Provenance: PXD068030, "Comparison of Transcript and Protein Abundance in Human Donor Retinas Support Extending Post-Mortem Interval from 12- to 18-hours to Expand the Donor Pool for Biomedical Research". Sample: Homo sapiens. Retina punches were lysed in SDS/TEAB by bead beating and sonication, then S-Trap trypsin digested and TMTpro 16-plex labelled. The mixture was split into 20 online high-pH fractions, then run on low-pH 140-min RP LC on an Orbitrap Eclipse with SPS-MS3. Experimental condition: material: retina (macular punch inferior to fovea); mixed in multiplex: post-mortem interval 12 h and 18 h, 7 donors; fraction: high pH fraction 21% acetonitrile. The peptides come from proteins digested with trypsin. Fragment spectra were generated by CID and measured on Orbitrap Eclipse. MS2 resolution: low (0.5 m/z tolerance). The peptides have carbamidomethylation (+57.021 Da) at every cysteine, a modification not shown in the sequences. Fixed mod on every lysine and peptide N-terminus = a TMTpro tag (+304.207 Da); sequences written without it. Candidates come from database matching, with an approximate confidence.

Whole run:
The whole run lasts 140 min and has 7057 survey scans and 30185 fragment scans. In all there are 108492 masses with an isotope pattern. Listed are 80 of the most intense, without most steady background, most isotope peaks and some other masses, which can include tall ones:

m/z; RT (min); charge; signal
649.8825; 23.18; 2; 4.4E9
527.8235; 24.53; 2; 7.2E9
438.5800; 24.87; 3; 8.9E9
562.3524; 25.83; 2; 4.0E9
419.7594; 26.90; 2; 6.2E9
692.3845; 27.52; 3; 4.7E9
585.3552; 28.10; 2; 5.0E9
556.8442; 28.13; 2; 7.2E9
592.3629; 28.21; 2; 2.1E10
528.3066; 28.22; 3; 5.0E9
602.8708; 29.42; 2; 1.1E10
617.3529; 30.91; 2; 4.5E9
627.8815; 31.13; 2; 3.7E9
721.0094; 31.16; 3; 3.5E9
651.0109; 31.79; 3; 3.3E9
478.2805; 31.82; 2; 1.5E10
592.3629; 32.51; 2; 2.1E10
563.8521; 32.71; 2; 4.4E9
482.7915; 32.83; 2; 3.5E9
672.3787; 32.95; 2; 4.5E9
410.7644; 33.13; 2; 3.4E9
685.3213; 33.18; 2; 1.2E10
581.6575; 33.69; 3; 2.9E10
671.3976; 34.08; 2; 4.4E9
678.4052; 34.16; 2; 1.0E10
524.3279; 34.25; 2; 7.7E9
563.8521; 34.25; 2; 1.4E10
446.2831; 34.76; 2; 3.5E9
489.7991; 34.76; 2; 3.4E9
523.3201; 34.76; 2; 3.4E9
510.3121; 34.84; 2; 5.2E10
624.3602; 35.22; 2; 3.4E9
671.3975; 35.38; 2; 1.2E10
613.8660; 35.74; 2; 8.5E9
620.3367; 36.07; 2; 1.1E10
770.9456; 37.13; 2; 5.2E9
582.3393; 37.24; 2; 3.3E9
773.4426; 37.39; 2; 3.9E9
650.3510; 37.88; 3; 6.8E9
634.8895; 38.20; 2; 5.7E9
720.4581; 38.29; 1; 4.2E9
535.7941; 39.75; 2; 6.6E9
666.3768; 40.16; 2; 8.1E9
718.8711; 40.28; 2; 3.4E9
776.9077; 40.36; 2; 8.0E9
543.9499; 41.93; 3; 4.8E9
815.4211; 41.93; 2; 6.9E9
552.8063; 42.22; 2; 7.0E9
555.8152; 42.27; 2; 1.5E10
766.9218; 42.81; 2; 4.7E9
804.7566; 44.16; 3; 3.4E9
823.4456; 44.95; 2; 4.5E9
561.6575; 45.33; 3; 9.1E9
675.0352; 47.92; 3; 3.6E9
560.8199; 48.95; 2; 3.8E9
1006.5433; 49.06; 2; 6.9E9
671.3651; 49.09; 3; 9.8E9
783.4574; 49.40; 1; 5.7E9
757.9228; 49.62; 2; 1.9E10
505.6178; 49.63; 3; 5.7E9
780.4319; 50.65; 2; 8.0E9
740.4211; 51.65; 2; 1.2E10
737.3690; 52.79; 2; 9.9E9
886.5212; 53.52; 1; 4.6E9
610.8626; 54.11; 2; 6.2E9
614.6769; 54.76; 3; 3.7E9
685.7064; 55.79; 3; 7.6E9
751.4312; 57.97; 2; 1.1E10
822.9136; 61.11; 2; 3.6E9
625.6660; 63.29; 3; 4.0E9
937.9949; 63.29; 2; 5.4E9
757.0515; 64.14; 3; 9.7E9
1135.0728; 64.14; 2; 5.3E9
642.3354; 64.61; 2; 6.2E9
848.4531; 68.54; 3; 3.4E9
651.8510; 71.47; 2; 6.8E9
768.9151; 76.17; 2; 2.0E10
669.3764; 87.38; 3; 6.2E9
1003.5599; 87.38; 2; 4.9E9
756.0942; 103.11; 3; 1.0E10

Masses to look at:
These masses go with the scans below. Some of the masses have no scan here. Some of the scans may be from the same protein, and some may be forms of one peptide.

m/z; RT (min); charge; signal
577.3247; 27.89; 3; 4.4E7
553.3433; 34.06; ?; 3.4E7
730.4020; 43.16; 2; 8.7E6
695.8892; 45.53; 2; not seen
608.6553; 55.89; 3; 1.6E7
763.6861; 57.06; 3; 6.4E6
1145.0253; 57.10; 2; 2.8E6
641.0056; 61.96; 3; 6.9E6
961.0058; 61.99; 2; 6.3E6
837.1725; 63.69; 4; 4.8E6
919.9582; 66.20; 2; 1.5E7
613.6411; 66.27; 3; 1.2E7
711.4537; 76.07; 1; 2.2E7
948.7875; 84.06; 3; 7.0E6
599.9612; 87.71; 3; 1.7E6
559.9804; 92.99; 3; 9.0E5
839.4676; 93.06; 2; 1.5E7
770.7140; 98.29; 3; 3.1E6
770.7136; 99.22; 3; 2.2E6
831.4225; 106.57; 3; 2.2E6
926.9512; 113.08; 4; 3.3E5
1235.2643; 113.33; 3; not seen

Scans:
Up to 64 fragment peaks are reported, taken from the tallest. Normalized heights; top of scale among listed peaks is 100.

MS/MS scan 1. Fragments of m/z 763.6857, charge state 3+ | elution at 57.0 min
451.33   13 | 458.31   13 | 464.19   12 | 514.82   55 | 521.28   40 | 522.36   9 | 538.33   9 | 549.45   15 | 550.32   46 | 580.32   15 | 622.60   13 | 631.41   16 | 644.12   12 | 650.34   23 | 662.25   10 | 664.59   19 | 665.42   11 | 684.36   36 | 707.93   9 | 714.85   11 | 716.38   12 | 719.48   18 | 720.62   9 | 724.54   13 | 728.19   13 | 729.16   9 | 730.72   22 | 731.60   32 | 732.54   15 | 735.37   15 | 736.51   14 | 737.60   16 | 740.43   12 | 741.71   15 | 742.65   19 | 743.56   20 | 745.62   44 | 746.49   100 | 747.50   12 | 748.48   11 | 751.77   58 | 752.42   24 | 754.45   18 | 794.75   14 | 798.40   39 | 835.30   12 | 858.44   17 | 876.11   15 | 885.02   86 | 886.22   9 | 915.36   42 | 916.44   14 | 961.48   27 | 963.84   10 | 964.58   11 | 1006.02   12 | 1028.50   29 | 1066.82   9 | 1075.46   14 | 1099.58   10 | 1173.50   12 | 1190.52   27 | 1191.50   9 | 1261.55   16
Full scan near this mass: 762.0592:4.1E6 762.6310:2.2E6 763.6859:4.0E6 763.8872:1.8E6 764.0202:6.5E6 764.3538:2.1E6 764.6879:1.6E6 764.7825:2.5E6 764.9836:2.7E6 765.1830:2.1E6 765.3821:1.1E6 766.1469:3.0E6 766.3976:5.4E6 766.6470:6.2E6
Proposed peptide: GSMYDGLADNYNYGTTSR [99%]
Explained peaks:
451.33   13 "unassigned" | 458.31   13 "unassigned" | 464.19   12 "y4" | 514.82   55 "b7^2" | 521.28   40 "y5" | 522.36   9 "y5 isotope" | 538.33   9 "y9^2" | 549.45   15 "unassigned" | 550.32   46 "b8^2" | 580.32   15 "b3" | 622.60   13 "unassigned" | 631.41   16 "y11^2" | 644.12   12 "unassigned" | 650.34   23 "unassigned" | 662.25   10 "unassigned" | 664.59   19 "unassigned" | 665.42   11 "unassigned" | 684.36   36 "y6" | 707.93   9 "unassigned" | 714.85   11 "unassigned" | 716.38   12 "y13^2" | 719.48   18 "unassigned" | 720.62   9 "unassigned" | 724.54   13 "unassigned" | 728.19   13 "unassigned" | 729.16   9 "unassigned" | 730.72   22 "unassigned" | 731.60   32 "unassigned" | 732.54   15 "unassigned" | 735.37   15 "unassigned" | 736.51   14 "unassigned" | 737.60   16 "unassigned" | 740.43   12 "unassigned" | 741.71   15 "unassigned" | 742.65   19 "unassigned" | 743.56   20 "unassigned" | 745.62   44 "unassigned" | 746.49   100 "b11^2" | 747.50   12 "unassigned" | 748.48   11 "unassigned" | 751.77   58 "unassigned" | 752.42   24 "unassigned" | 754.45   18 "unassigned" | 794.75   14 "unassigned" | 798.40   39 "y7" | 835.30   12 "unassigned" | 858.44   17 "b5" | 876.11   15 "unassigned" | 885.02   86 "b13^2" | 886.22   9 "unassigned" | 915.36   42 "b6" | 916.44   14 "b6 isotope" | 961.48   27 "y8" | 963.84   10 "unassigned" | 964.58   11 "y17^2" | 1006.02   12 "unassigned" | 1028.50   29 "b7" | 1066.82   9 "unassigned" | 1075.46   14 "y9" | 1099.58   10 "b8" | 1173.50   12 "y10-NH3" | 1190.52   27 "y10" | 1191.50   9 "y10 isotope" | 1261.55   16 "y11"

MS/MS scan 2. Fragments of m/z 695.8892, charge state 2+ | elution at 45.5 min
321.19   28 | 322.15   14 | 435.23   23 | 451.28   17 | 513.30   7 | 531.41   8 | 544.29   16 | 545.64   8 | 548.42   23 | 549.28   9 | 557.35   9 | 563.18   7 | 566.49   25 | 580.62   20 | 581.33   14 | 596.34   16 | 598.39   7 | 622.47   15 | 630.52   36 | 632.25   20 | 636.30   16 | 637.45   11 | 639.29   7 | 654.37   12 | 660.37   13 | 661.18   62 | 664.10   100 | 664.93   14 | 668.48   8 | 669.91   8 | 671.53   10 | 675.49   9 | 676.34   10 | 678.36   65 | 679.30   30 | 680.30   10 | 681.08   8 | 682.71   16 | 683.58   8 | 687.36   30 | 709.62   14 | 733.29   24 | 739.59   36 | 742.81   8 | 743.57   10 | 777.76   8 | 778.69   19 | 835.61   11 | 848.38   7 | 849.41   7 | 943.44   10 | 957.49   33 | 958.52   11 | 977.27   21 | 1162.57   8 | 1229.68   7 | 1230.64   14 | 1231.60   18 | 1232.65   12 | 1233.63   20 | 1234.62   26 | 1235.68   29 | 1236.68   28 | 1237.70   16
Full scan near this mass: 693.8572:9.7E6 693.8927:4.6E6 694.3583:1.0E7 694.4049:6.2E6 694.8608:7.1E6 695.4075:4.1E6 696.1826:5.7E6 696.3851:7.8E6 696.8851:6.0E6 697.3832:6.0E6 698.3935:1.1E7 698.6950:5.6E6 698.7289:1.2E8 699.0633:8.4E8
Proposed peptide: unknown

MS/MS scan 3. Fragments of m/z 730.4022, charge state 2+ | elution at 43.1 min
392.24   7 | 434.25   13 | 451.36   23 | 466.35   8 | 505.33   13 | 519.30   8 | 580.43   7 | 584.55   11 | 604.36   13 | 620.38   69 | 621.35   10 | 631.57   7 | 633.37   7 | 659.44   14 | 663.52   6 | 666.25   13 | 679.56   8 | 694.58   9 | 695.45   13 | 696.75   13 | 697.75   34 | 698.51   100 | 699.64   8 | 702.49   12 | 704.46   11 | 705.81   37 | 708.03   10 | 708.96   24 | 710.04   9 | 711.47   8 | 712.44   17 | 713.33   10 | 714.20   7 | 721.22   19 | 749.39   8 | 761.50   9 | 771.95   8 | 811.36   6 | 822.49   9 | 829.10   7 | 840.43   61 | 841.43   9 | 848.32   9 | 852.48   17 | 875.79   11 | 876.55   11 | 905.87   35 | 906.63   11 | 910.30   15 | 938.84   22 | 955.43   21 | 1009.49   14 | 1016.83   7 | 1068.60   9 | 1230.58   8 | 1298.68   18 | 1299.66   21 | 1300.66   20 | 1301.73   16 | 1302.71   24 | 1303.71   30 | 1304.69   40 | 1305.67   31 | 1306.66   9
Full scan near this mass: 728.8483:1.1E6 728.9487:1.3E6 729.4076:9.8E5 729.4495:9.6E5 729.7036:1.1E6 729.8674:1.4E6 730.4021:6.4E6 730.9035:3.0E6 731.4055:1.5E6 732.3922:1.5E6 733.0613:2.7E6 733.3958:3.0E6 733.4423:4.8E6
Proposed peptide: SLDEMEK [85%]
Explained peaks:
392.24   7 "b1" | 434.25   13 "y1-NH3" | 451.36   23 "y1" | 466.35   8 "unassigned" | 505.33   13 "b2" | 519.30   8 "unassigned" | 580.43   7 "y2" | 584.55   11 "unassigned" | 604.36   13 "unassigned" | 620.38   69 "b3" | 621.35   10 "b3 isotope" | 631.57   7 "unassigned" | 633.37   7 "unassigned" | 659.44   14 "unassigned" | 663.52   6 "unassigned" | 666.25   13 "unassigned" | 679.56   8 "unassigned" | 694.58   9 "unassigned" | 695.45   13 "unassigned" | 696.75   13 "unassigned" | 697.75   34 "unassigned" | 698.51   100 "unassigned" | 699.64   8 "unassigned" | 702.49   12 "unassigned" | 704.46   11 "unassigned" | 705.81   37 "unassigned" | 708.03   10 "unassigned" | 708.96   24 "unassigned" | 710.04   9 "unassigned" | 711.47   8 "y3" | 712.44   17 "unassigned" | 713.33   10 "unassigned" | 714.20   7 "unassigned" | 721.22   19 "unassigned" | 749.39   8 "b4" | 761.50   9 "unassigned" | 771.95   8 "unassigned" | 811.36   6 "unassigned" | 822.49   9 "y4-H2O" | 829.10   7 "unassigned" | 840.43   61 "y4" | 841.43   9 "y4 isotope" | 848.32   9 "unassigned" | 852.48   17 "a5" | 875.79   11 "unassigned" | 876.55   11 "unassigned" | 905.87   35 "unassigned" | 906.63   11 "unassigned" | 910.30   15 "unassigned" | 938.84   22 "unassigned" | 955.43   21 "y5" | 1009.49   14 "b6" | 1016.83   7 "unassigned" | 1068.60   9 "y6" | 1230.58   8 "unassigned" | 1298.68   18 "unassigned" | 1299.66   21 "unassigned" | 1300.66   20 "unassigned" | 1301.73   16 "unassigned" | 1302.71   24 "unassigned" | 1303.71   30 "unassigned" | 1304.69   40 "unassigned" | 1305.67   31 "unassigned" | 1306.66   9 "unassigned"

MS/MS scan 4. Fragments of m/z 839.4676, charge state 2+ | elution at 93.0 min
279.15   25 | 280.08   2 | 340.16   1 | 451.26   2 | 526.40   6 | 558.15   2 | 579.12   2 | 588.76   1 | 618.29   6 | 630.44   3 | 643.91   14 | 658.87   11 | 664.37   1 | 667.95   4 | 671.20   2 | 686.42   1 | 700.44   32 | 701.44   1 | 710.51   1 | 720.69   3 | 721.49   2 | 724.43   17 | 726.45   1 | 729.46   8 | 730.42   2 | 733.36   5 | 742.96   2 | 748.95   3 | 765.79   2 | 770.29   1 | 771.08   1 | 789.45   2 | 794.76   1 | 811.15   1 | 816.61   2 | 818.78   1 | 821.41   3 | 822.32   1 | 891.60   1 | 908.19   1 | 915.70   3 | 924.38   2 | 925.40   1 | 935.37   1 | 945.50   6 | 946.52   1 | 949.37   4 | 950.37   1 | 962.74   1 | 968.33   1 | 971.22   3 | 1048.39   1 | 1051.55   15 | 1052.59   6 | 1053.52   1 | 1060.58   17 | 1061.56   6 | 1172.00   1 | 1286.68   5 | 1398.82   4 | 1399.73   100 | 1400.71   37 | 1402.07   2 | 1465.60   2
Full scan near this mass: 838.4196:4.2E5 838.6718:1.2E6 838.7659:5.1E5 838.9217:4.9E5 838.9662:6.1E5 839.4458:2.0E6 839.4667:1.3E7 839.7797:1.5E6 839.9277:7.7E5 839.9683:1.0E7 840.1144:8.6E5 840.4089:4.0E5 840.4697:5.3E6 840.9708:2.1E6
Proposed peptide: VLIVSEDPELPY [99%]
Explained peaks:
279.15   25 "y2" | 280.08   2 "unassigned" | 340.16   1 "unassigned" | 451.26   2 "unassigned" | 526.40   6 "unassigned" | 558.15   2 "unassigned" | 579.12   2 "unassigned" | 588.76   1 "unassigned" | 618.29   6 "y5" | 630.44   3 "b3" | 643.91   14 "unassigned" | 658.87   11 "unassigned" | 664.37   1 "unassigned" | 667.95   4 "unassigned" | 671.20   2 "unassigned" | 686.42   1 "unassigned" | 700.44   32 "unassigned" | 701.44   1 "unassigned" | 710.51   1 "unassigned" | 720.69   3 "unassigned" | 721.49   2 "unassigned" | 724.43   17 "unassigned" | 726.45   1 "unassigned" | 729.46   8 "b4" | 730.42   2 "b4 isotope" | 733.36   5 "y6" | 742.96   2 "unassigned" | 748.95   3 "unassigned" | 765.79   2 "unassigned" | 770.29   1 "unassigned" | 771.08   1 "unassigned" | 789.45   2 "unassigned" | 794.76   1 "unassigned" | 811.15   1 "unassigned" | 816.61   2 "unassigned" | 818.78   1 "unassigned" | 821.41   3 "unassigned" | 822.32   1 "unassigned" | 891.60   1 "unassigned" | 908.19   1 "unassigned" | 915.70   3 "unassigned" | 924.38   2 "unassigned" | 925.40   1 "unassigned" | 935.37   1 "unassigned" | 945.50   6 "b6" | 946.52   1 "b6 isotope" | 949.37   4 "y8" | 950.37   1 "y8 isotope" | 962.74   1 "unassigned" | 968.33   1 "unassigned" | 971.22   3 "unassigned" | 1048.39   1 "unassigned" | 1051.55   15 "unassigned" | 1052.59   6 "unassigned" | 1053.52   1 "unassigned" | 1060.58   17 "b7" | 1061.56   6 "b7 isotope" | 1172.00   1 "unassigned" | 1286.68   5 "b9" | 1398.82   4 "unassigned" | 1399.73   100 "b10" | 1400.71   37 "b10 isotope" | 1402.07   2 "unassigned" | 1465.60   2 "unassigned"

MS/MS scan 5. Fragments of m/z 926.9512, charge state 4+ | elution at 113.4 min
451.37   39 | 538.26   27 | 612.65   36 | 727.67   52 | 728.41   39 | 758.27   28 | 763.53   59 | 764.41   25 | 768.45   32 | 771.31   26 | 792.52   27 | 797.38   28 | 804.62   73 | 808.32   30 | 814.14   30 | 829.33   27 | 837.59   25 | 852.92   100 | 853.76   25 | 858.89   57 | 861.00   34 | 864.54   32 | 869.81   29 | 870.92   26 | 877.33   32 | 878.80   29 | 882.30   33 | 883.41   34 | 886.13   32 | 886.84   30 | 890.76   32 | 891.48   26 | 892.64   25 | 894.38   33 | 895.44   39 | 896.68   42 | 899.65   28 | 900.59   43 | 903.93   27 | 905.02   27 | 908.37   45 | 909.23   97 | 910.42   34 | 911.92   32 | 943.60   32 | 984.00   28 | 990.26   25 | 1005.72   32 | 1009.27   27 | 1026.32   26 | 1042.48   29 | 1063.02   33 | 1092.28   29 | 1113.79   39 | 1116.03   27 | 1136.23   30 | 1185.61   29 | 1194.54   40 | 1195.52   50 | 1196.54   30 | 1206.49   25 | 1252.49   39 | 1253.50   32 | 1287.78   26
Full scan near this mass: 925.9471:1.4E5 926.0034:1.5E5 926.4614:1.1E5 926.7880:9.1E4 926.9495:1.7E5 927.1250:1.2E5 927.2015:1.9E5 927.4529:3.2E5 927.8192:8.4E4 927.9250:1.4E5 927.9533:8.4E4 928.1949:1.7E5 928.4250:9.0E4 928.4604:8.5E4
Proposed peptide: NVPGIDSAYLAM[Oxidation]DTEEGVEVVWNEVQFSER via the M+1 peak [45%] / NVP[Oxidation]GIDSAYLAMDTEEGVEVVWNEVQFSER via the M+1 peak [15%]
Localization is not certain.
Explained peaks (best match):
451.37   39 "unassigned" | 538.26   27 "y4" | 612.65   36 "unassigned" | 727.67   52 "unassigned" | 728.41   39 "unassigned" | 758.27   28 "unassigned" | 763.53   59 "unassigned" | 764.41   25 "unassigned" | 768.45   32 "unassigned" | 771.31   26 "unassigned" | 792.52   27 "unassigned" | 797.38   28 "unassigned" | 804.62   73 "unassigned" | 808.32   30 "unassigned" | 814.14   30 "unassigned" | 829.33   27 "unassigned" | 837.59   25 "unassigned" | 852.92   100 "unassigned" | 853.76   25 "unassigned" | 858.89   57 "unassigned" | 861.00   34 "unassigned" | 864.54   32 "unassigned" | 869.81   29 "unassigned" | 870.92   26 "unassigned" | 877.33   32 "unassigned" | 878.80   29 "unassigned" | 882.30   33 "unassigned" | 883.41   34 "unassigned" | 886.13   32 "unassigned" | 886.84   30 "unassigned" | 890.76   32 "unassigned" | 891.48   26 "unassigned" | 892.64   25 "unassigned" | 894.38   33 "y7" | 895.44   39 "unassigned" | 896.68   42 "unassigned" | 899.65   28 "unassigned" | 900.59   43 "b6" | 903.93   27 "y15^2" | 905.02   27 "unassigned" | 908.37   45 "unassigned" | 909.23   97 "unassigned" | 910.42   34 "unassigned" | 911.92   32 "unassigned" | 943.60   32 "unassigned" | 984.00   28 "unassigned" | 990.26   25 "unassigned" | 1005.72   32 "unassigned" | 1009.27   27 "unassigned" | 1026.32   26 "unassigned" | 1042.48   29 "b17^2" | 1063.02   33 "unassigned" | 1092.28   29 "b18^2" | 1113.79   39 "unassigned" | 1116.03   27 "unassigned" | 1136.23   30 "unassigned" | 1185.61   29 "y20^2" | 1194.54   40 "y9" | 1195.52   50 "unassigned" | 1196.54   30 "unassigned" | 1206.49   25 "b20^2" | 1252.49   39 "unassigned" | 1253.50   32 "unassigned" | 1287.78   26 "unassigned"

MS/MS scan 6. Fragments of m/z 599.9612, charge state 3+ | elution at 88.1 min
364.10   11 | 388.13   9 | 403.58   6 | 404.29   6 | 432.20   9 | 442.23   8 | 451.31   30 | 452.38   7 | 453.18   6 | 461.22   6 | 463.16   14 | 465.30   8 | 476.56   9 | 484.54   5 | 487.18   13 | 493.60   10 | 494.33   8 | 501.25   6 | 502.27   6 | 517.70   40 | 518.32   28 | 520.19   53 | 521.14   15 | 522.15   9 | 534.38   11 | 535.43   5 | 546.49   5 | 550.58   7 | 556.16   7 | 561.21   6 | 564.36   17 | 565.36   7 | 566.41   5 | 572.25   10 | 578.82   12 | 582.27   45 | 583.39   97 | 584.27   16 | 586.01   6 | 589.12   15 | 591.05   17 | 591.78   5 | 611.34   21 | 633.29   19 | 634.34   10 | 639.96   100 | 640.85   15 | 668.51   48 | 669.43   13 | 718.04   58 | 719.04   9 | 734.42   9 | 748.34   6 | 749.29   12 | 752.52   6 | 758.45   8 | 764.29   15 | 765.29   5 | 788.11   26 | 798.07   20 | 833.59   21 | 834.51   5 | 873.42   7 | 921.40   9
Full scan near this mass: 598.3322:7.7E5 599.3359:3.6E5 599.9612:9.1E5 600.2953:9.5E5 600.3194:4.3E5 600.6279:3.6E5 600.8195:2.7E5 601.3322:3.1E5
Proposed peptide: DSEGIDIMLGVCAN [90%]
Explained peaks:
364.10   11 "y3" | 388.13   9 "unassigned" | 403.58   6 "unassigned" | 404.29   6 "unassigned" | 432.20   9 "unassigned" | 442.23   8 "unassigned" | 451.31   30 "unassigned" | 452.38   7 "unassigned" | 453.18   6 "unassigned" | 461.22   6 "unassigned" | 463.16   14 "y4" | 465.30   8 "unassigned" | 476.56   9 "unassigned" | 484.54   5 "unassigned" | 487.18   13 "unassigned" | 493.60   10 "unassigned" | 494.33   8 "unassigned" | 501.25   6 "unassigned" | 502.27   6 "unassigned" | 517.70   40 "b7^2" | 518.32   28 "unassigned" | 520.19   53 "y5" | 521.14   15 "y5 isotope" | 522.15   9 "unassigned" | 534.38   11 "unassigned" | 535.43   5 "unassigned" | 546.49   5 "unassigned" | 550.58   7 "unassigned" | 556.16   7 "unassigned" | 561.21   6 "unassigned" | 564.36   17 "unassigned" | 565.36   7 "unassigned" | 566.41   5 "unassigned" | 572.25   10 "unassigned" | 578.82   12 "unassigned" | 582.27   45 "unassigned" | 583.39   97 "b8^2" | 584.27   16 "unassigned" | 586.01   6 "unassigned" | 589.12   15 "unassigned" | 591.05   17 "unassigned" | 591.78   5 "unassigned" | 611.34   21 "unassigned" | 633.29   19 "y6" | 634.34   10 "y6 isotope" | 639.96   100 "b9^2" | 640.85   15 "unassigned" | 668.51   48 "b10^2" | 669.43   13 "unassigned" | 718.04   58 "b11^2" | 719.04   9 "unassigned" | 734.42   9 "unassigned" | 748.34   6 "unassigned" | 749.29   12 "unassigned" | 752.52   6 "unassigned" | 758.45   8 "unassigned" | 764.29   15 "y7" | 765.29   5 "y7 isotope" | 788.11   26 "unassigned" | 798.07   20 "b12^2" | 833.59   21 "b13^2" | 834.51   5 "unassigned" | 873.42   7 "unassigned" | 921.40   9 "b6"

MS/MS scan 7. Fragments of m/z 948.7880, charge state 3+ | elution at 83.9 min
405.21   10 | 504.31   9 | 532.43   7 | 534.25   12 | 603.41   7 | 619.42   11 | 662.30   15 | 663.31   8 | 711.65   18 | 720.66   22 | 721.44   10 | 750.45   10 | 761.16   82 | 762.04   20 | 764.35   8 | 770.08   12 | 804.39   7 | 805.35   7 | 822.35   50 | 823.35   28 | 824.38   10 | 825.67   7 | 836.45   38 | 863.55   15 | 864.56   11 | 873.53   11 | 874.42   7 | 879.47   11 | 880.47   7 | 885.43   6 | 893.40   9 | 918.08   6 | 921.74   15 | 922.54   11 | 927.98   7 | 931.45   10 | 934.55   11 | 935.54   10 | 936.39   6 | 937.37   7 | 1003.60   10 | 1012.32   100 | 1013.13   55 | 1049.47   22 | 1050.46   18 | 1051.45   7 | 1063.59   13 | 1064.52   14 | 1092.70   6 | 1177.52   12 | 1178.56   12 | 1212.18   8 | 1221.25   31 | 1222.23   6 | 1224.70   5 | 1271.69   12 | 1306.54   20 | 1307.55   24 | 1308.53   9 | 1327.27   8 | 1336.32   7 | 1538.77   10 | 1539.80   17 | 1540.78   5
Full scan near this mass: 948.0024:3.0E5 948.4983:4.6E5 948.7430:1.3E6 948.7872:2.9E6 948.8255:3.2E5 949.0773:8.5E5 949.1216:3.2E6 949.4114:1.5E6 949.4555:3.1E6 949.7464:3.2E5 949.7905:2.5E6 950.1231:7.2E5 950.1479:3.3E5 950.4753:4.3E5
Proposed peptide: VQAFLAECDTVEQNICQETER [99%]
Explained peaks:
405.21   10 "y3" | 504.31   9 "a2" | 532.43   7 "b2" | 534.25   12 "y4" | 603.41   7 "b3" | 619.42   11 "unassigned" | 662.30   15 "y5" | 663.31   8 "y5 isotope" | 711.65   18 "unassigned" | 720.66   22 "b10^2" | 721.44   10 "unassigned" | 750.45   10 "b4" | 761.16   82 "b11-H2O^2" | 762.04   20 "unassigned" | 764.35   8 "unassigned" | 770.08   12 "b11^2" | 804.39   7 "y6-H2O" | 805.35   7 "y6-NH3" | 822.35   50 "y6" | 823.35   28 "y6 isotope" | 824.38   10 "unassigned" | 825.67   7 "unassigned" | 836.45   38 "unassigned" | 863.55   15 "b5" | 864.56   11 "unassigned" | 873.53   11 "unassigned" | 874.42   7 "unassigned" | 879.47   11 "unassigned" | 880.47   7 "unassigned" | 885.43   6 "unassigned" | 893.40   9 "unassigned" | 918.08   6 "unassigned" | 921.74   15 "unassigned" | 922.54   11 "unassigned" | 927.98   7 "unassigned" | 931.45   10 "unassigned" | 934.55   11 "b6" | 935.54   10 "unassigned" | 936.39   6 "unassigned" | 937.37   7 "unassigned" | 1003.60   10 "unassigned" | 1012.32   100 "b15^2" | 1013.13   55 "unassigned" | 1049.47   22 "y8" | 1050.46   18 "y8 isotope" | 1051.45   7 "unassigned" | 1063.59   13 "b7" | 1064.52   14 "unassigned" | 1092.70   6 "unassigned" | 1177.52   12 "y9" | 1178.56   12 "unassigned" | 1212.18   8 "unassigned" | 1221.25   31 "y20^2" | 1222.23   6 "unassigned" | 1224.70   5 "unassigned" | 1271.69   12 "unassigned" | 1306.54   20 "y10" | 1307.55   24 "unassigned" | 1308.53   9 "unassigned" | 1327.27   8 "unassigned" | 1336.32   7 "unassigned" | 1538.77   10 "b11" | 1539.80   17 "unassigned" | 1540.78   5 "unassigned"

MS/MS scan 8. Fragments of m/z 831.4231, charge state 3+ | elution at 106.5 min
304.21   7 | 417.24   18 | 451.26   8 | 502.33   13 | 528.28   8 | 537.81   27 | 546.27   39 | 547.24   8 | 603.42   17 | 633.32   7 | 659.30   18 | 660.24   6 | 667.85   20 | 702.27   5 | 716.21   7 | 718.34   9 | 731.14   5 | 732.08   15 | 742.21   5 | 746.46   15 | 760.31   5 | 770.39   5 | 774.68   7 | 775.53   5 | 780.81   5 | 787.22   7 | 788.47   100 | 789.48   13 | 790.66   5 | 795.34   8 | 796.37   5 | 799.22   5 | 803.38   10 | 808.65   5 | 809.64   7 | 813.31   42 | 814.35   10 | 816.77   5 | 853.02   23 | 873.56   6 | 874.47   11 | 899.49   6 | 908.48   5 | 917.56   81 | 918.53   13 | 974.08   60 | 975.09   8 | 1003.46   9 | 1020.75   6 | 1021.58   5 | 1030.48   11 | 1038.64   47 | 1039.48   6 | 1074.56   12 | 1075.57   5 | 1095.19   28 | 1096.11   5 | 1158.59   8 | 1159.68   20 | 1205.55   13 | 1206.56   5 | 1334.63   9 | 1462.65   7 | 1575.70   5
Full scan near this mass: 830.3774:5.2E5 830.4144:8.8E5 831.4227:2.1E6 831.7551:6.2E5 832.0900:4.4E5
Proposed peptide: EQALQEAMEQLEQ[Deamidated]LELER [95%]
Explained peaks:
304.21   7 "y2" | 417.24   18 "y3" | 451.26   8 "unassigned" | 502.33   13 "b6^2" | 528.28   8 "y4-H2O" | 537.81   27 "b7^2" | 546.27   39 "y4" | 547.24   8 "y4 isotope" | 603.42   17 "b8^2" | 633.32   7 "b3" | 659.30   18 "y5" | 660.24   6 "y5 isotope" | 667.85   20 "b9^2" | 702.27   5 "unassigned" | 716.21   7 "unassigned" | 718.34   9 "a4" | 731.14   5 "unassigned" | 732.08   15 "b10^2" | 742.21   5 "unassigned" | 746.46   15 "b4" | 760.31   5 "unassigned" | 770.39   5 "y6-H2O" | 774.68   7 "unassigned" | 775.53   5 "unassigned" | 780.81   5 "unassigned" | 787.22   7 "unassigned" | 788.47   100 "y6 or b11^2" | 789.48   13 "unassigned" | 790.66   5 "unassigned" | 795.34   8 "unassigned" | 796.37   5 "unassigned" | 799.22   5 "unassigned" | 803.38   10 "unassigned" | 808.65   5 "unassigned" | 809.64   7 "unassigned" | 813.31   42 "unassigned" | 814.35   10 "unassigned" | 816.77   5 "unassigned" | 853.02   23 "b12^2" | 873.56   6 "unassigned" | 874.47   11 "b5" | 899.49   6 "y7-H2O" | 908.48   5 "b13-H2O^2" | 917.56   81 "b13^2 or y7" | 918.53   13 "unassigned" | 974.08   60 "b14^2" | 975.09   8 "unassigned" | 1003.46   9 "b6" | 1020.75   6 "unassigned" | 1021.58   5 "unassigned" | 1030.48   11 "y8" | 1038.64   47 "b15^2" | 1039.48   6 "unassigned" | 1074.56   12 "b7" | 1075.57   5 "b7 isotope" | 1095.19   28 "b16^2" | 1096.11   5 "unassigned" | 1158.59   8 "y9" | 1159.68   20 "b17^2" | 1205.55   13 "b8" | 1206.56   5 "b8 isotope" | 1334.63   9 "b9" | 1462.65   7 "b10" | 1575.70   5 "b11"

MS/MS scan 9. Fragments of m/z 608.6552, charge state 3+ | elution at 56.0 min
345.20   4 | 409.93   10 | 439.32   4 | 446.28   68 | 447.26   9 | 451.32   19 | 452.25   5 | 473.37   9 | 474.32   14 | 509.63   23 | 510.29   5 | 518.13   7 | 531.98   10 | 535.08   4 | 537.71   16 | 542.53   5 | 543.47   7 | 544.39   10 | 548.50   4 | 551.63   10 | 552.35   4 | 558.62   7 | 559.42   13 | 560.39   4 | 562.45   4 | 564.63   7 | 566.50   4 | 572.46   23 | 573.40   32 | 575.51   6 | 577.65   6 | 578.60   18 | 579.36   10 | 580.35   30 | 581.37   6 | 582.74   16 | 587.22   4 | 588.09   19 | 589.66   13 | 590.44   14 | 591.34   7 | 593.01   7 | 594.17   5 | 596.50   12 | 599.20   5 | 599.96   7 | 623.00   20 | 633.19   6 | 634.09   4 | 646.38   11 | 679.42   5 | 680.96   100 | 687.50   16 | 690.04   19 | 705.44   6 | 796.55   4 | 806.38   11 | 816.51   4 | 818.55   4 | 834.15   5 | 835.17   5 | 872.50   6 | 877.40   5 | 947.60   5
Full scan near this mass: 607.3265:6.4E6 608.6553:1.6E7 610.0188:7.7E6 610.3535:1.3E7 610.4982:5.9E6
Proposed peptide: VETALEACSLPSSR [99%]
Explained peaks:
345.20   4 "unassigned" | 409.93   10 "unassigned" | 439.32   4 "y8^2" | 446.28   68 "y4" | 447.26   9 "y4 isotope" | 451.32   19 "unassigned" | 452.25   5 "unassigned" | 473.37   9 "unassigned" | 474.32   14 "unassigned" | 509.63   23 "unassigned" | 510.29   5 "unassigned" | 518.13   7 "unassigned" | 531.98   10 "unassigned" | 535.08   4 "unassigned" | 537.71   16 "unassigned" | 542.53   5 "unassigned" | 543.47   7 "unassigned" | 544.39   10 "unassigned" | 548.50   4 "unassigned" | 551.63   10 "unassigned" | 552.35   4 "unassigned" | 558.62   7 "unassigned" | 559.42   13 "y5" | 560.39   4 "unassigned" | 562.45   4 "unassigned" | 564.63   7 "unassigned" | 566.50   4 "unassigned" | 572.46   23 "unassigned" | 573.40   32 "unassigned" | 575.51   6 "unassigned" | 577.65   6 "unassigned" | 578.60   18 "unassigned" | 579.36   10 "unassigned" | 580.35   30 "unassigned" | 581.37   6 "unassigned" | 582.74   16 "unassigned" | 587.22   4 "unassigned" | 588.09   19 "unassigned" | 589.66   13 "unassigned" | 590.44   14 "unassigned" | 591.34   7 "unassigned" | 593.01   7 "unassigned" | 594.17   5 "unassigned" | 596.50   12 "unassigned" | 599.20   5 "unassigned" | 599.96   7 "unassigned" | 623.00   20 "unassigned" | 633.19   6 "unassigned" | 634.09   4 "unassigned" | 646.38   11 "y6 or y12^2" | 679.42   5 "unassigned" | 680.96   100 "b10-H2O^2" | 687.50   16 "b4-H2O" | 690.04   19 "b10^2" | 705.44   6 "b4" | 796.55   4 "unassigned" | 806.38   11 "y7" | 816.51   4 "unassigned" | 818.55   4 "b5" | 834.15   5 "unassigned" | 835.17   5 "unassigned" | 872.50   6 "unassigned" | 877.40   5 "y8" | 947.60   5 "b6"

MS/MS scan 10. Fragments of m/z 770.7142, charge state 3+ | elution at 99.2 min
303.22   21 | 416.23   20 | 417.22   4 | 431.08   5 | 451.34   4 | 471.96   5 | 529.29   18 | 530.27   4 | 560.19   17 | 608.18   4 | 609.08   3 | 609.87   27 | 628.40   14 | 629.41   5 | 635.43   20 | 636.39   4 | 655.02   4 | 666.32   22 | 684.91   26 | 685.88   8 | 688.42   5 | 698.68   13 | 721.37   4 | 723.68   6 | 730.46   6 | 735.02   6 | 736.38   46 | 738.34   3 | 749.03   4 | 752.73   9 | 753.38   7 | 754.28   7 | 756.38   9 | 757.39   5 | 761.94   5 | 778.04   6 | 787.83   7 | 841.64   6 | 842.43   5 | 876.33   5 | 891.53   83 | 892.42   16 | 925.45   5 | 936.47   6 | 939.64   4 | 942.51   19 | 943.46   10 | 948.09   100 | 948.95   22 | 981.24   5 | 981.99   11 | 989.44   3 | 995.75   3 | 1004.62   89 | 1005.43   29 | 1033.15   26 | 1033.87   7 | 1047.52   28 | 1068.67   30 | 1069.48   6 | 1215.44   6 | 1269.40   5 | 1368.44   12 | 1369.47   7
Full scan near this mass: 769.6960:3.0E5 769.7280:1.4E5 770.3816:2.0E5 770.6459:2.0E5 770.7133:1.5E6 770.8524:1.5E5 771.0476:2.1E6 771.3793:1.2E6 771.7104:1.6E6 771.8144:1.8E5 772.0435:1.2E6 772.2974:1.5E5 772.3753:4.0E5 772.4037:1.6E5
Proposed peptide: MN[Deamidated]SEEEDEVWQVIIGAR [80%]
Explained peaks:
303.22   21 "y3" | 416.23   20 "y4" | 417.22   4 "y4 isotope" | 431.08   5 "unassigned" | 451.34   4 "unassigned" | 471.96   5 "y8^2" | 529.29   18 "y5" | 530.27   4 "y5 isotope" | 560.19   17 "unassigned" | 608.18   4 "unassigned" | 609.08   3 "unassigned" | 609.87   27 "unassigned" | 628.40   14 "y6" | 629.41   5 "y6 isotope" | 635.43   20 "b8^2" | 636.39   4 "unassigned" | 655.02   4 "unassigned" | 666.32   22 "unassigned" | 684.91   26 "b9^2" | 685.88   8 "unassigned" | 688.42   5 "unassigned" | 698.68   13 "unassigned" | 721.37   4 "unassigned" | 723.68   6 "unassigned" | 730.46   6 "unassigned" | 735.02   6 "unassigned" | 736.38   46 "unassigned" | 738.34   3 "unassigned" | 749.03   4 "unassigned" | 752.73   9 "unassigned" | 753.38   7 "unassigned" | 754.28   7 "unassigned" | 756.38   9 "y7" | 757.39   5 "y7 isotope" | 761.94   5 "unassigned" | 778.04   6 "b10^2" | 787.83   7 "unassigned" | 841.64   6 "unassigned" | 842.43   5 "unassigned" | 876.33   5 "unassigned" | 891.53   83 "b12^2" | 892.42   16 "unassigned" | 925.45   5 "y8-NH3" | 936.47   6 "unassigned" | 939.64   4 "unassigned" | 942.51   19 "y8" | 943.46   10 "y8 isotope" | 948.09   100 "b13^2" | 948.95   22 "unassigned" | 981.24   5 "unassigned" | 981.99   11 "unassigned" | 989.44   3 "unassigned" | 995.75   3 "unassigned" | 1004.62   89 "b14^2" | 1005.43   29 "unassigned" | 1033.15   26 "b15^2" | 1033.87   7 "unassigned" | 1047.52   28 "unassigned" | 1068.67   30 "b16^2" | 1069.48   6 "unassigned" | 1215.44   6 "unassigned" | 1269.40   5 "b8" | 1368.44   12 "b9" | 1369.47   7 "b9 isotope"

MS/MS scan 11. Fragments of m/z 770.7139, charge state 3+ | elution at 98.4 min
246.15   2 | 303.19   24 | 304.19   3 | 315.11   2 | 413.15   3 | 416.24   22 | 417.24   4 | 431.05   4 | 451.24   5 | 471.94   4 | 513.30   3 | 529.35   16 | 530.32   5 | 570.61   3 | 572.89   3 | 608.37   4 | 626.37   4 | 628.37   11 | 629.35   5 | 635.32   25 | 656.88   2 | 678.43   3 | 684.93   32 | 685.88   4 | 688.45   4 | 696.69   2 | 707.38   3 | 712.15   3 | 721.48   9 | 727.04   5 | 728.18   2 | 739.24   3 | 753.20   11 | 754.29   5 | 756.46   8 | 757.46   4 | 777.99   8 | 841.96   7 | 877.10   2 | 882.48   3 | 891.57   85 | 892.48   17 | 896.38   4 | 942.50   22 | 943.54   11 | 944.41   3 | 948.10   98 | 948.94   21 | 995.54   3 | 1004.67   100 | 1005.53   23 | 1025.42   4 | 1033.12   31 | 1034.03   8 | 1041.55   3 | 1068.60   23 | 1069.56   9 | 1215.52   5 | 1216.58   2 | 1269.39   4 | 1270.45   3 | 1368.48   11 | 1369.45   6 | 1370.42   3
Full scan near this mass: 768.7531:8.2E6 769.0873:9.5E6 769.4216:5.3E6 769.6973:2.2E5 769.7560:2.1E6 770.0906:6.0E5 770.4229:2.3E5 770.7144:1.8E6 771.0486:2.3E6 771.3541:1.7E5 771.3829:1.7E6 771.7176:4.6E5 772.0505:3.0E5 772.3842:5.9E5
Proposed peptide: MN[Deamidated]SEEEDEVWQVIIGAR [90%]
Explained peaks:
246.15   2 "y2" | 303.19   24 "y3" | 304.19   3 "unassigned" | 315.11   2 "unassigned" | 413.15   3 "unassigned" | 416.24   22 "y4" | 417.24   4 "y4 isotope" | 431.05   4 "unassigned" | 451.24   5 "unassigned" | 471.94   4 "y8^2" | 513.30   3 "unassigned" | 529.35   16 "y5" | 530.32   5 "y5 isotope" | 570.61   3 "unassigned" | 572.89   3 "unassigned" | 608.37   4 "unassigned" | 626.37   4 "b8-H2O^2" | 628.37   11 "y6" | 629.35   5 "y6 isotope" | 635.32   25 "b8^2" | 656.88   2 "unassigned" | 678.43   3 "unassigned" | 684.93   32 "b9^2" | 685.88   4 "unassigned" | 688.45   4 "unassigned" | 696.69   2 "unassigned" | 707.38   3 "unassigned" | 712.15   3 "unassigned" | 721.48   9 "unassigned" | 727.04   5 "unassigned" | 728.18   2 "unassigned" | 739.24   3 "unassigned" | 753.20   11 "unassigned" | 754.29   5 "unassigned" | 756.46   8 "y7" | 757.46   4 "y7 isotope" | 777.99   8 "b10^2" | 841.96   7 "b11^2" | 877.10   2 "unassigned" | 882.48   3 "b12-H2O^2" | 891.57   85 "b12^2" | 892.48   17 "unassigned" | 896.38   4 "b5" | 942.50   22 "y8" | 943.54   11 "y8 isotope" | 944.41   3 "unassigned" | 948.10   98 "b13^2" | 948.94   21 "unassigned" | 995.54   3 "b14-H2O^2" | 1004.67   100 "b14^2" | 1005.53   23 "unassigned" | 1025.42   4 "b6" | 1033.12   31 "b15^2" | 1034.03   8 "unassigned" | 1041.55   3 "y9" | 1068.60   23 "b16^2" | 1069.56   9 "unassigned" | 1215.52   5 "unassigned" | 1216.58   2 "unassigned" | 1269.39   4 "b8" | 1270.45   3 "b8 isotope" | 1368.48   11 "b9" | 1369.45   6 "b9 isotope" | 1370.42   3 "unassigned"

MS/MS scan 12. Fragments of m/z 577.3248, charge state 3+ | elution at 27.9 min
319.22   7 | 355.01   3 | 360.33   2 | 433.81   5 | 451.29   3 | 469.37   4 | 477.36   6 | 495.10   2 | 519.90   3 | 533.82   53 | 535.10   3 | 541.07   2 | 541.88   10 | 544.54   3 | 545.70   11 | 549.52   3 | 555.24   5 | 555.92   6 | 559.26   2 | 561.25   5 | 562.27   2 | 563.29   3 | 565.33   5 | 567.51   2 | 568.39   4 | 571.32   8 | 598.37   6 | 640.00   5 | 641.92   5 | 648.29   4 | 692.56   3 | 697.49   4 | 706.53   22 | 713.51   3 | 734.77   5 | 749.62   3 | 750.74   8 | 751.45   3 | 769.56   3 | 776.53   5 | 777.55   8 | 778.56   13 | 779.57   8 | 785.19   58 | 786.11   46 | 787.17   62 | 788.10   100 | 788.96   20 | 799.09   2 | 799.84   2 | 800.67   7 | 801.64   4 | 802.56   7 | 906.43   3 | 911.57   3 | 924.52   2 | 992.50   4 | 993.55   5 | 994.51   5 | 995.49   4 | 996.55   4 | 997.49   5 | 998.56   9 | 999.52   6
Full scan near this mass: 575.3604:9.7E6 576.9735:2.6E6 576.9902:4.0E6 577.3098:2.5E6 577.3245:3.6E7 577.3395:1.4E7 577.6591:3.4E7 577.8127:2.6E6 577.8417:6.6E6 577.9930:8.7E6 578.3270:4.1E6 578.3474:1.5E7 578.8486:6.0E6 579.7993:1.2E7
Proposed peptide: SKEELSEGSR [90%]
Explained peaks:
319.22   7 "y3" | 355.01   3 "unassigned" | 360.33   2 "unassigned" | 433.81   5 "unassigned" | 451.29   3 "unassigned" | 469.37   4 "unassigned" | 477.36   6 "unassigned" | 495.10   2 "unassigned" | 519.90   3 "unassigned" | 533.82   53 "unassigned" | 535.10   3 "unassigned" | 541.07   2 "unassigned" | 541.88   10 "b4^2" | 544.54   3 "unassigned" | 545.70   11 "unassigned" | 549.52   3 "unassigned" | 555.24   5 "unassigned" | 555.92   6 "unassigned" | 559.26   2 "unassigned" | 561.25   5 "unassigned" | 562.27   2 "unassigned" | 563.29   3 "unassigned" | 565.33   5 "unassigned" | 567.51   2 "unassigned" | 568.39   4 "unassigned" | 571.32   8 "unassigned" | 598.37   6 "unassigned" | 640.00   5 "unassigned" | 641.92   5 "unassigned" | 648.29   4 "y6" | 692.56   3 "unassigned" | 697.49   4 "unassigned" | 706.53   22 "b7^2" | 713.51   3 "unassigned" | 734.77   5 "unassigned" | 749.62   3 "unassigned" | 750.74   8 "unassigned" | 751.45   3 "unassigned" | 769.56   3 "unassigned" | 776.53   5 "unassigned" | 777.55   8 "unassigned" | 778.56   13 "b9^2" | 779.57   8 "unassigned" | 785.19   58 "unassigned" | 786.11   46 "unassigned" | 787.17   62 "unassigned" | 788.10   100 "unassigned" | 788.96   20 "unassigned" | 799.09   2 "unassigned" | 799.84   2 "unassigned" | 800.67   7 "unassigned" | 801.64   4 "unassigned" | 802.56   7 "unassigned" | 906.43   3 "y8" | 911.57   3 "unassigned" | 924.52   2 "unassigned" | 992.50   4 "unassigned" | 993.55   5 "unassigned" | 994.51   5 "unassigned" | 995.49   4 "unassigned" | 996.55   4 "unassigned" | 997.49   5 "unassigned" | 998.56   9 "unassigned" | 999.52   6 "unassigned"

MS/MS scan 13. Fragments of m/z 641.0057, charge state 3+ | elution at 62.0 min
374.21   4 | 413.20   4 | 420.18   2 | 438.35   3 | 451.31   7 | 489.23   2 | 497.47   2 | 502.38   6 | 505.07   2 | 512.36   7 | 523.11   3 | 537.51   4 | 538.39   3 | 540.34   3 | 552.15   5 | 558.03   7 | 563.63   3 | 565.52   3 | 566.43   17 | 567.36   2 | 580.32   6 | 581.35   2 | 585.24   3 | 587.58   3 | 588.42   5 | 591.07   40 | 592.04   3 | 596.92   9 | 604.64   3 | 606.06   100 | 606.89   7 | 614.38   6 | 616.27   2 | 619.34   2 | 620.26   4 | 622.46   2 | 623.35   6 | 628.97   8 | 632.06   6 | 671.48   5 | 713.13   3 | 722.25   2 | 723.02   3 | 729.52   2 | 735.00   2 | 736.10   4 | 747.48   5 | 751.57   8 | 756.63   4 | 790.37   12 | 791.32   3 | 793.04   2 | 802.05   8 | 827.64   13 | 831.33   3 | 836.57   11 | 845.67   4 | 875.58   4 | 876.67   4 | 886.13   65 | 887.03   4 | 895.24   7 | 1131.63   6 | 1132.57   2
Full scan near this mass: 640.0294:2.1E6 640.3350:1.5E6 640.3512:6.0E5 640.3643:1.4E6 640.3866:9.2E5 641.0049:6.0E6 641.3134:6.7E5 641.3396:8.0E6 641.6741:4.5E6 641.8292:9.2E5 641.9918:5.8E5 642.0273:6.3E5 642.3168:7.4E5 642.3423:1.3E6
Proposed peptide: VTELQQQPLCTSVN [90%]
Explained peaks:
374.21   4 "unassigned" | 413.20   4 "unassigned" | 420.18   2 "y4" | 438.35   3 "unassigned" | 451.31   7 "unassigned" | 489.23   2 "unassigned" | 497.47   2 "unassigned" | 502.38   6 "unassigned" | 505.07   2 "unassigned" | 512.36   7 "unassigned" | 523.11   3 "unassigned" | 537.51   4 "unassigned" | 538.39   3 "unassigned" | 540.34   3 "unassigned" | 552.15   5 "unassigned" | 558.03   7 "unassigned" | 563.63   3 "unassigned" | 565.52   3 "unassigned" | 566.43   17 "b7^2" | 567.36   2 "unassigned" | 580.32   6 "y5" | 581.35   2 "y5 isotope" | 585.24   3 "unassigned" | 587.58   3 "unassigned" | 588.42   5 "unassigned" | 591.07   40 "unassigned" | 592.04   3 "unassigned" | 596.92   9 "unassigned" | 604.64   3 "unassigned" | 606.06   100 "b8-H2O^2" | 606.89   7 "unassigned" | 614.38   6 "unassigned" | 616.27   2 "unassigned" | 619.34   2 "unassigned" | 620.26   4 "unassigned" | 622.46   2 "unassigned" | 623.35   6 "unassigned" | 628.97   8 "unassigned" | 632.06   6 "unassigned" | 671.48   5 "unassigned" | 713.13   3 "unassigned" | 722.25   2 "unassigned" | 723.02   3 "unassigned" | 729.52   2 "unassigned" | 735.00   2 "unassigned" | 736.10   4 "unassigned" | 747.48   5 "b4" | 751.57   8 "b10^2" | 756.63   4 "unassigned" | 790.37   12 "y7" | 791.32   3 "y7 isotope" | 793.04   2 "unassigned" | 802.05   8 "b11^2" | 827.64   13 "unassigned" | 831.33   3 "unassigned" | 836.57   11 "b12-H2O^2" | 845.67   4 "unassigned" | 875.58   4 "b5" | 876.67   4 "unassigned" | 886.13   65 "b13-H2O^2" | 887.03   4 "unassigned" | 895.24   7 "unassigned" | 1131.63   6 "b7" | 1132.57   2 "b7 isotope"

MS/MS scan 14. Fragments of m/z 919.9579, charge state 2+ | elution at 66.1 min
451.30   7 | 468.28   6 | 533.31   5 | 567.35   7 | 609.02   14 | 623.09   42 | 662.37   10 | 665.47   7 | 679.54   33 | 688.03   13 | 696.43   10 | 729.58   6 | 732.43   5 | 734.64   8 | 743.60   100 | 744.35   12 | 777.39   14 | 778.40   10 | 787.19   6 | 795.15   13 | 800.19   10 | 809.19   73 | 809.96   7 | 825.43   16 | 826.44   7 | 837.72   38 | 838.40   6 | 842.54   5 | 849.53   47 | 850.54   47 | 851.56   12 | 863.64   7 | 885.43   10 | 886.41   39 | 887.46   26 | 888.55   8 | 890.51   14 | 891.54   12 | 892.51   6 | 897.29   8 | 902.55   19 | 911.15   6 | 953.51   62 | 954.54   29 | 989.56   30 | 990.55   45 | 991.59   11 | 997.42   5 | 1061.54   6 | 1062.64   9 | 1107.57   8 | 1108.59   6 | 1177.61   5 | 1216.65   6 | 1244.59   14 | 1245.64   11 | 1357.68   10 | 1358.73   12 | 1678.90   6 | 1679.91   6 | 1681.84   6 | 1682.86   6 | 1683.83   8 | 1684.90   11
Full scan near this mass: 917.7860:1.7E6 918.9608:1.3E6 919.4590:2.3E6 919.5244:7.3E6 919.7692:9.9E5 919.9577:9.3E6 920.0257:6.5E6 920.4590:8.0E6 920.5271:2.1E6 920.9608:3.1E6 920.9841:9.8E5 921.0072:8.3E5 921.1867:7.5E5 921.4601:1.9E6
Proposed peptide: YVEEQPGHLQMGF [99%]
Explained peaks:
451.30   7 "unassigned" | 468.28   6 "b1" | 533.31   5 "unassigned" | 567.35   7 "b2" | 609.02   14 "unassigned" | 623.09   42 "b8^2" | 662.37   10 "unassigned" | 665.47   7 "unassigned" | 679.54   33 "b9^2" | 688.03   13 "unassigned" | 696.43   10 "b3" | 729.58   6 "unassigned" | 732.43   5 "y6" | 734.64   8 "unassigned" | 743.60   100 "b10^2" | 744.35   12 "unassigned" | 777.39   14 "unassigned" | 778.40   10 "unassigned" | 787.19   6 "unassigned" | 795.15   13 "unassigned" | 800.19   10 "unassigned" | 809.19   73 "b11^2" | 809.96   7 "unassigned" | 825.43   16 "b4" | 826.44   7 "b4 isotope" | 837.72   38 "b12^2" | 838.40   6 "unassigned" | 842.54   5 "unassigned" | 849.53   47 "unassigned" | 850.54   47 "unassigned" | 851.56   12 "unassigned" | 863.64   7 "unassigned" | 885.43   10 "unassigned" | 886.41   39 "y8" | 887.46   26 "y8 isotope" | 888.55   8 "unassigned" | 890.51   14 "unassigned" | 891.54   12 "unassigned" | 892.51   6 "unassigned" | 897.29   8 "unassigned" | 902.55   19 "unassigned" | 911.15   6 "precursor-H2O^2" | 953.51   62 "b5" | 954.54   29 "b5 isotope" | 989.56   30 "unassigned" | 990.55   45 "unassigned" | 991.59   11 "unassigned" | 997.42   5 "y9-NH3" | 1061.54   6 "unassigned" | 1062.64   9 "unassigned" | 1107.57   8 "b7" | 1108.59   6 "b7 isotope" | 1177.61   5 "unassigned" | 1216.65   6 "a8" | 1244.59   14 "b8" | 1245.64   11 "b8 isotope" | 1357.68   10 "b9" | 1358.73   12 "unassigned" | 1678.90   6 "unassigned" | 1679.91   6 "unassigned" | 1681.84   6 "unassigned" | 1682.86   6 "unassigned" | 1683.83   8 "unassigned" | 1684.90   11 "unassigned"

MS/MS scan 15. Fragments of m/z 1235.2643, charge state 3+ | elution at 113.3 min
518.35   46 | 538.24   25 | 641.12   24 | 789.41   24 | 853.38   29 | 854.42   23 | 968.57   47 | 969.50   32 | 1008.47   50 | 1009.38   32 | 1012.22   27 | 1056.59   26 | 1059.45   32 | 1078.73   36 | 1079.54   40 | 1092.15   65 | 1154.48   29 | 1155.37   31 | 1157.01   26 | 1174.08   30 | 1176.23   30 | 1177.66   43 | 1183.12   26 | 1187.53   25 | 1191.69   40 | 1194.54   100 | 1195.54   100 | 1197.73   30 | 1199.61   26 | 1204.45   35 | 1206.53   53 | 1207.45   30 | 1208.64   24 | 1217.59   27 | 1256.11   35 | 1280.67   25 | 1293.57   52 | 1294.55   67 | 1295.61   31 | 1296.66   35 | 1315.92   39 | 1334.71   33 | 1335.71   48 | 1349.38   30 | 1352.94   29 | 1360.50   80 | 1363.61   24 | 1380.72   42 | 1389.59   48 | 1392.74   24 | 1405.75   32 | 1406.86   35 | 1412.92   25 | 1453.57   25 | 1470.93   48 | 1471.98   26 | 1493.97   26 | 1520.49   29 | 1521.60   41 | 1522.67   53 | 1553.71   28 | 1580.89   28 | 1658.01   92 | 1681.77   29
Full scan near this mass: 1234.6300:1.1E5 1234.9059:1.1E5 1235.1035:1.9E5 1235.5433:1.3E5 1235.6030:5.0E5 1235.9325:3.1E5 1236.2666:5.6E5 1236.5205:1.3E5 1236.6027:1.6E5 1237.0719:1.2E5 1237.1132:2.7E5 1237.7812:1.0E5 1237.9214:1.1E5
Proposed peptide: NVPGIDSAYLAM[Oxidation]DTEEGVEVVWNEVQFSER [90%]
Explained peaks:
518.35   46 "b2" | 538.24   25 "y4" | 641.12   24 "unassigned" | 789.41   24 "unassigned" | 853.38   29 "unassigned" | 854.42   23 "unassigned" | 968.57   47 "y16^2" | 969.50   32 "unassigned" | 1008.47   50 "y8" | 1009.38   32 "y8 isotope" | 1012.22   27 "unassigned" | 1056.59   26 "unassigned" | 1059.45   32 "unassigned" | 1078.73   36 "unassigned" | 1079.54   40 "unassigned" | 1092.15   65 "b18^2" | 1154.48   29 "unassigned" | 1155.37   31 "unassigned" | 1157.01   26 "b19^2" | 1174.08   30 "unassigned" | 1176.23   30 "unassigned" | 1177.66   43 "unassigned" | 1183.12   26 "unassigned" | 1187.53   25 "unassigned" | 1191.69   40 "unassigned" | 1194.54   100 "y9" | 1195.54   100 "unassigned" | 1197.73   30 "unassigned" | 1199.61   26 "unassigned" | 1204.45   35 "unassigned" | 1206.53   53 "b20^2" | 1207.45   30 "unassigned" | 1208.64   24 "unassigned" | 1217.59   27 "unassigned" | 1256.11   35 "b21^2" | 1280.67   25 "unassigned" | 1293.57   52 "y10" | 1294.55   67 "unassigned" | 1295.61   31 "unassigned" | 1296.66   35 "unassigned" | 1315.92   39 "unassigned" | 1334.71   33 "b10" | 1335.71   48 "unassigned" | 1349.38   30 "unassigned" | 1352.94   29 "unassigned" | 1360.50   80 "unassigned" | 1363.61   24 "unassigned" | 1380.72   42 "unassigned" | 1389.59   48 "unassigned" | 1392.74   24 "y11" | 1405.75   32 "b11 or b23^2" | 1406.86   35 "unassigned" | 1412.92   25 "unassigned" | 1453.57   25 "unassigned" | 1470.93   48 "unassigned" | 1471.98   26 "unassigned" | 1493.97   26 "unassigned" | 1520.49   29 "unassigned" | 1521.60   41 "y12" | 1522.67   53 "unassigned" | 1553.71   28 "unassigned" | 1580.89   28 "unassigned" | 1658.01   92 "unassigned" | 1681.77   29 "unassigned"

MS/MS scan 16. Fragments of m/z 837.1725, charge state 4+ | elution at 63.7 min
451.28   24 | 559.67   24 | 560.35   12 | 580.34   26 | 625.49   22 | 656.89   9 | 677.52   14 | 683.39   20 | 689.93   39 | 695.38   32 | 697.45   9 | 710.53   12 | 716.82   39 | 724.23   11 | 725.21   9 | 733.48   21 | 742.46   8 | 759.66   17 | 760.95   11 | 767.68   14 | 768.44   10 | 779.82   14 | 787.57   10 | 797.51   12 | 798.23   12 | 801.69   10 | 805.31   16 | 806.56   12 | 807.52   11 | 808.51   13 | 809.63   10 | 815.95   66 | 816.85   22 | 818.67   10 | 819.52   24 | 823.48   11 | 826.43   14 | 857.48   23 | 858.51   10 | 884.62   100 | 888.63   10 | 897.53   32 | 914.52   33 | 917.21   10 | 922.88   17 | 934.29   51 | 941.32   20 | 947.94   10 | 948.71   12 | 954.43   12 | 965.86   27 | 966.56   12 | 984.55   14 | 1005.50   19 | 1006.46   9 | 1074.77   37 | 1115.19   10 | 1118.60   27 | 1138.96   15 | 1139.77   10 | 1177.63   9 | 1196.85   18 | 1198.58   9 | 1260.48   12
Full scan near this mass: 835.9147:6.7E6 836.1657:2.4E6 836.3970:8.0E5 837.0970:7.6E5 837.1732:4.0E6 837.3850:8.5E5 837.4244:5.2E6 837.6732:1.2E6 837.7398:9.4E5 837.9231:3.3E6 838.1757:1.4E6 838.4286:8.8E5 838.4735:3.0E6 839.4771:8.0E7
Proposed peptide: LQQDSEIMESSYKEDQMDEK [99%]
Explained peaks:
451.28   24 "y1" | 559.67   24 "unassigned" | 560.35   12 "unassigned" | 580.34   26 "y2" | 625.49   22 "unassigned" | 656.89   9 "unassigned" | 677.52   14 "unassigned" | 683.39   20 "unassigned" | 689.93   39 "b9^2" | 695.38   32 "y3" | 697.45   9 "unassigned" | 710.53   12 "unassigned" | 716.82   39 "unassigned" | 724.23   11 "unassigned" | 725.21   9 "unassigned" | 733.48   21 "b10^2" | 742.46   8 "unassigned" | 759.66   17 "unassigned" | 760.95   11 "unassigned" | 767.68   14 "unassigned" | 768.44   10 "unassigned" | 779.82   14 "unassigned" | 787.57   10 "unassigned" | 797.51   12 "unassigned" | 798.23   12 "unassigned" | 801.69   10 "unassigned" | 805.31   16 "unassigned" | 806.56   12 "unassigned" | 807.52   11 "unassigned" | 808.51   13 "unassigned" | 809.63   10 "unassigned" | 815.95   66 "y8^2" | 816.85   22 "unassigned" | 818.67   10 "unassigned" | 819.52   24 "unassigned" | 823.48   11 "unassigned" | 826.43   14 "y4" | 857.48   23 "unassigned" | 858.51   10 "unassigned" | 884.62   100 "unassigned" | 888.63   10 "unassigned" | 897.53   32 "y9^2" | 914.52   33 "unassigned" | 917.21   10 "unassigned" | 922.88   17 "unassigned" | 934.29   51 "y18^3" | 941.32   20 "unassigned" | 947.94   10 "unassigned" | 948.71   12 "unassigned" | 954.43   12 "y5" | 965.86   27 "unassigned" | 966.56   12 "unassigned" | 984.55   14 "y11^2" | 1005.50   19 "b6" | 1006.46   9 "b6 isotope" | 1074.77   37 "b13^2" | 1115.19   10 "unassigned" | 1118.60   27 "b7" | 1138.96   15 "unassigned" | 1139.77   10 "unassigned" | 1177.63   9 "unassigned" | 1196.85   18 "b15^2" | 1198.58   9 "y7" | 1260.48   12 "unassigned"

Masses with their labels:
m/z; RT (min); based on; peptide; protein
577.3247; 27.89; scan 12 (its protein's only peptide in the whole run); SKEELSEGSR; TMEM38A (rests on one peptide)
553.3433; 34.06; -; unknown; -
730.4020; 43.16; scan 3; SLDEMEK; SFPQ
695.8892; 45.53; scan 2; unknown; -
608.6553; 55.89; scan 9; VETALEACSLPSSR; PLCB1
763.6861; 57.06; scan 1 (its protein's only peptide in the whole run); GSMYDGLADNYNYGTTSR; PKP1 (rests on one peptide)
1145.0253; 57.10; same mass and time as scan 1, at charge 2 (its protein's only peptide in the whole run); GSMYDGLADNYNYGTTSR; PKP1 (rests on one peptide)
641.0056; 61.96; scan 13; VTELQQQPLCTSVN; LRRC59
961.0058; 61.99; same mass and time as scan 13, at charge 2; VTELQQQPLCTSVN; LRRC59
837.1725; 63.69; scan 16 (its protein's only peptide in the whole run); LQQDSEIMESSYKEDQMDEK; PIGK (rests on one peptide)
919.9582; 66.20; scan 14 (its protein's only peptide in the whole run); YVEEQPGHLQMGF; APOOL (rests on one peptide)
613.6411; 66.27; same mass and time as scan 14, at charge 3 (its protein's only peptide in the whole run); YVEEQPGHLQMGF; APOOL (rests on one peptide)
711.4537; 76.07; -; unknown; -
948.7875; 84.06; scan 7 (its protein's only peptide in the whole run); VQAFLAECDTVEQNICQETER; BAG1 (rests on one peptide)
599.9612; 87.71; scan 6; DSEGIDIMLGVCAN; EPB41L1
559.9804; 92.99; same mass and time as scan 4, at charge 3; VLIVSEDPELPY; AIFM1
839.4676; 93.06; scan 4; VLIVSEDPELPY; AIFM1
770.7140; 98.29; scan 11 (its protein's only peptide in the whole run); MN[Deamidated]SEEEDEVWQVIIGAR; DIABLO (rests on one peptide)
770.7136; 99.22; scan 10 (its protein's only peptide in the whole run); MN[Deamidated]SEEEDEVWQVIIGAR (uncertain); DIABLO, if the peptide is right (rests on one peptide)
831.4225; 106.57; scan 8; EQALQEAMEQLEQ[Deamidated]LELER; SWAP70
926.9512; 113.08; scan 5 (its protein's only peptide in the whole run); NVPGIDSAYLAM[Oxidation]DTEEGVEVVWNEVQFSER via the M+1 peak (only a guess); NRBP1, if the peptide is right (rests on one peptide)
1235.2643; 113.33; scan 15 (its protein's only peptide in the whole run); NVPGIDSAYLAM[Oxidation]DTEEGVEVVWNEVQFSER; NRBP1 (rests on one peptide)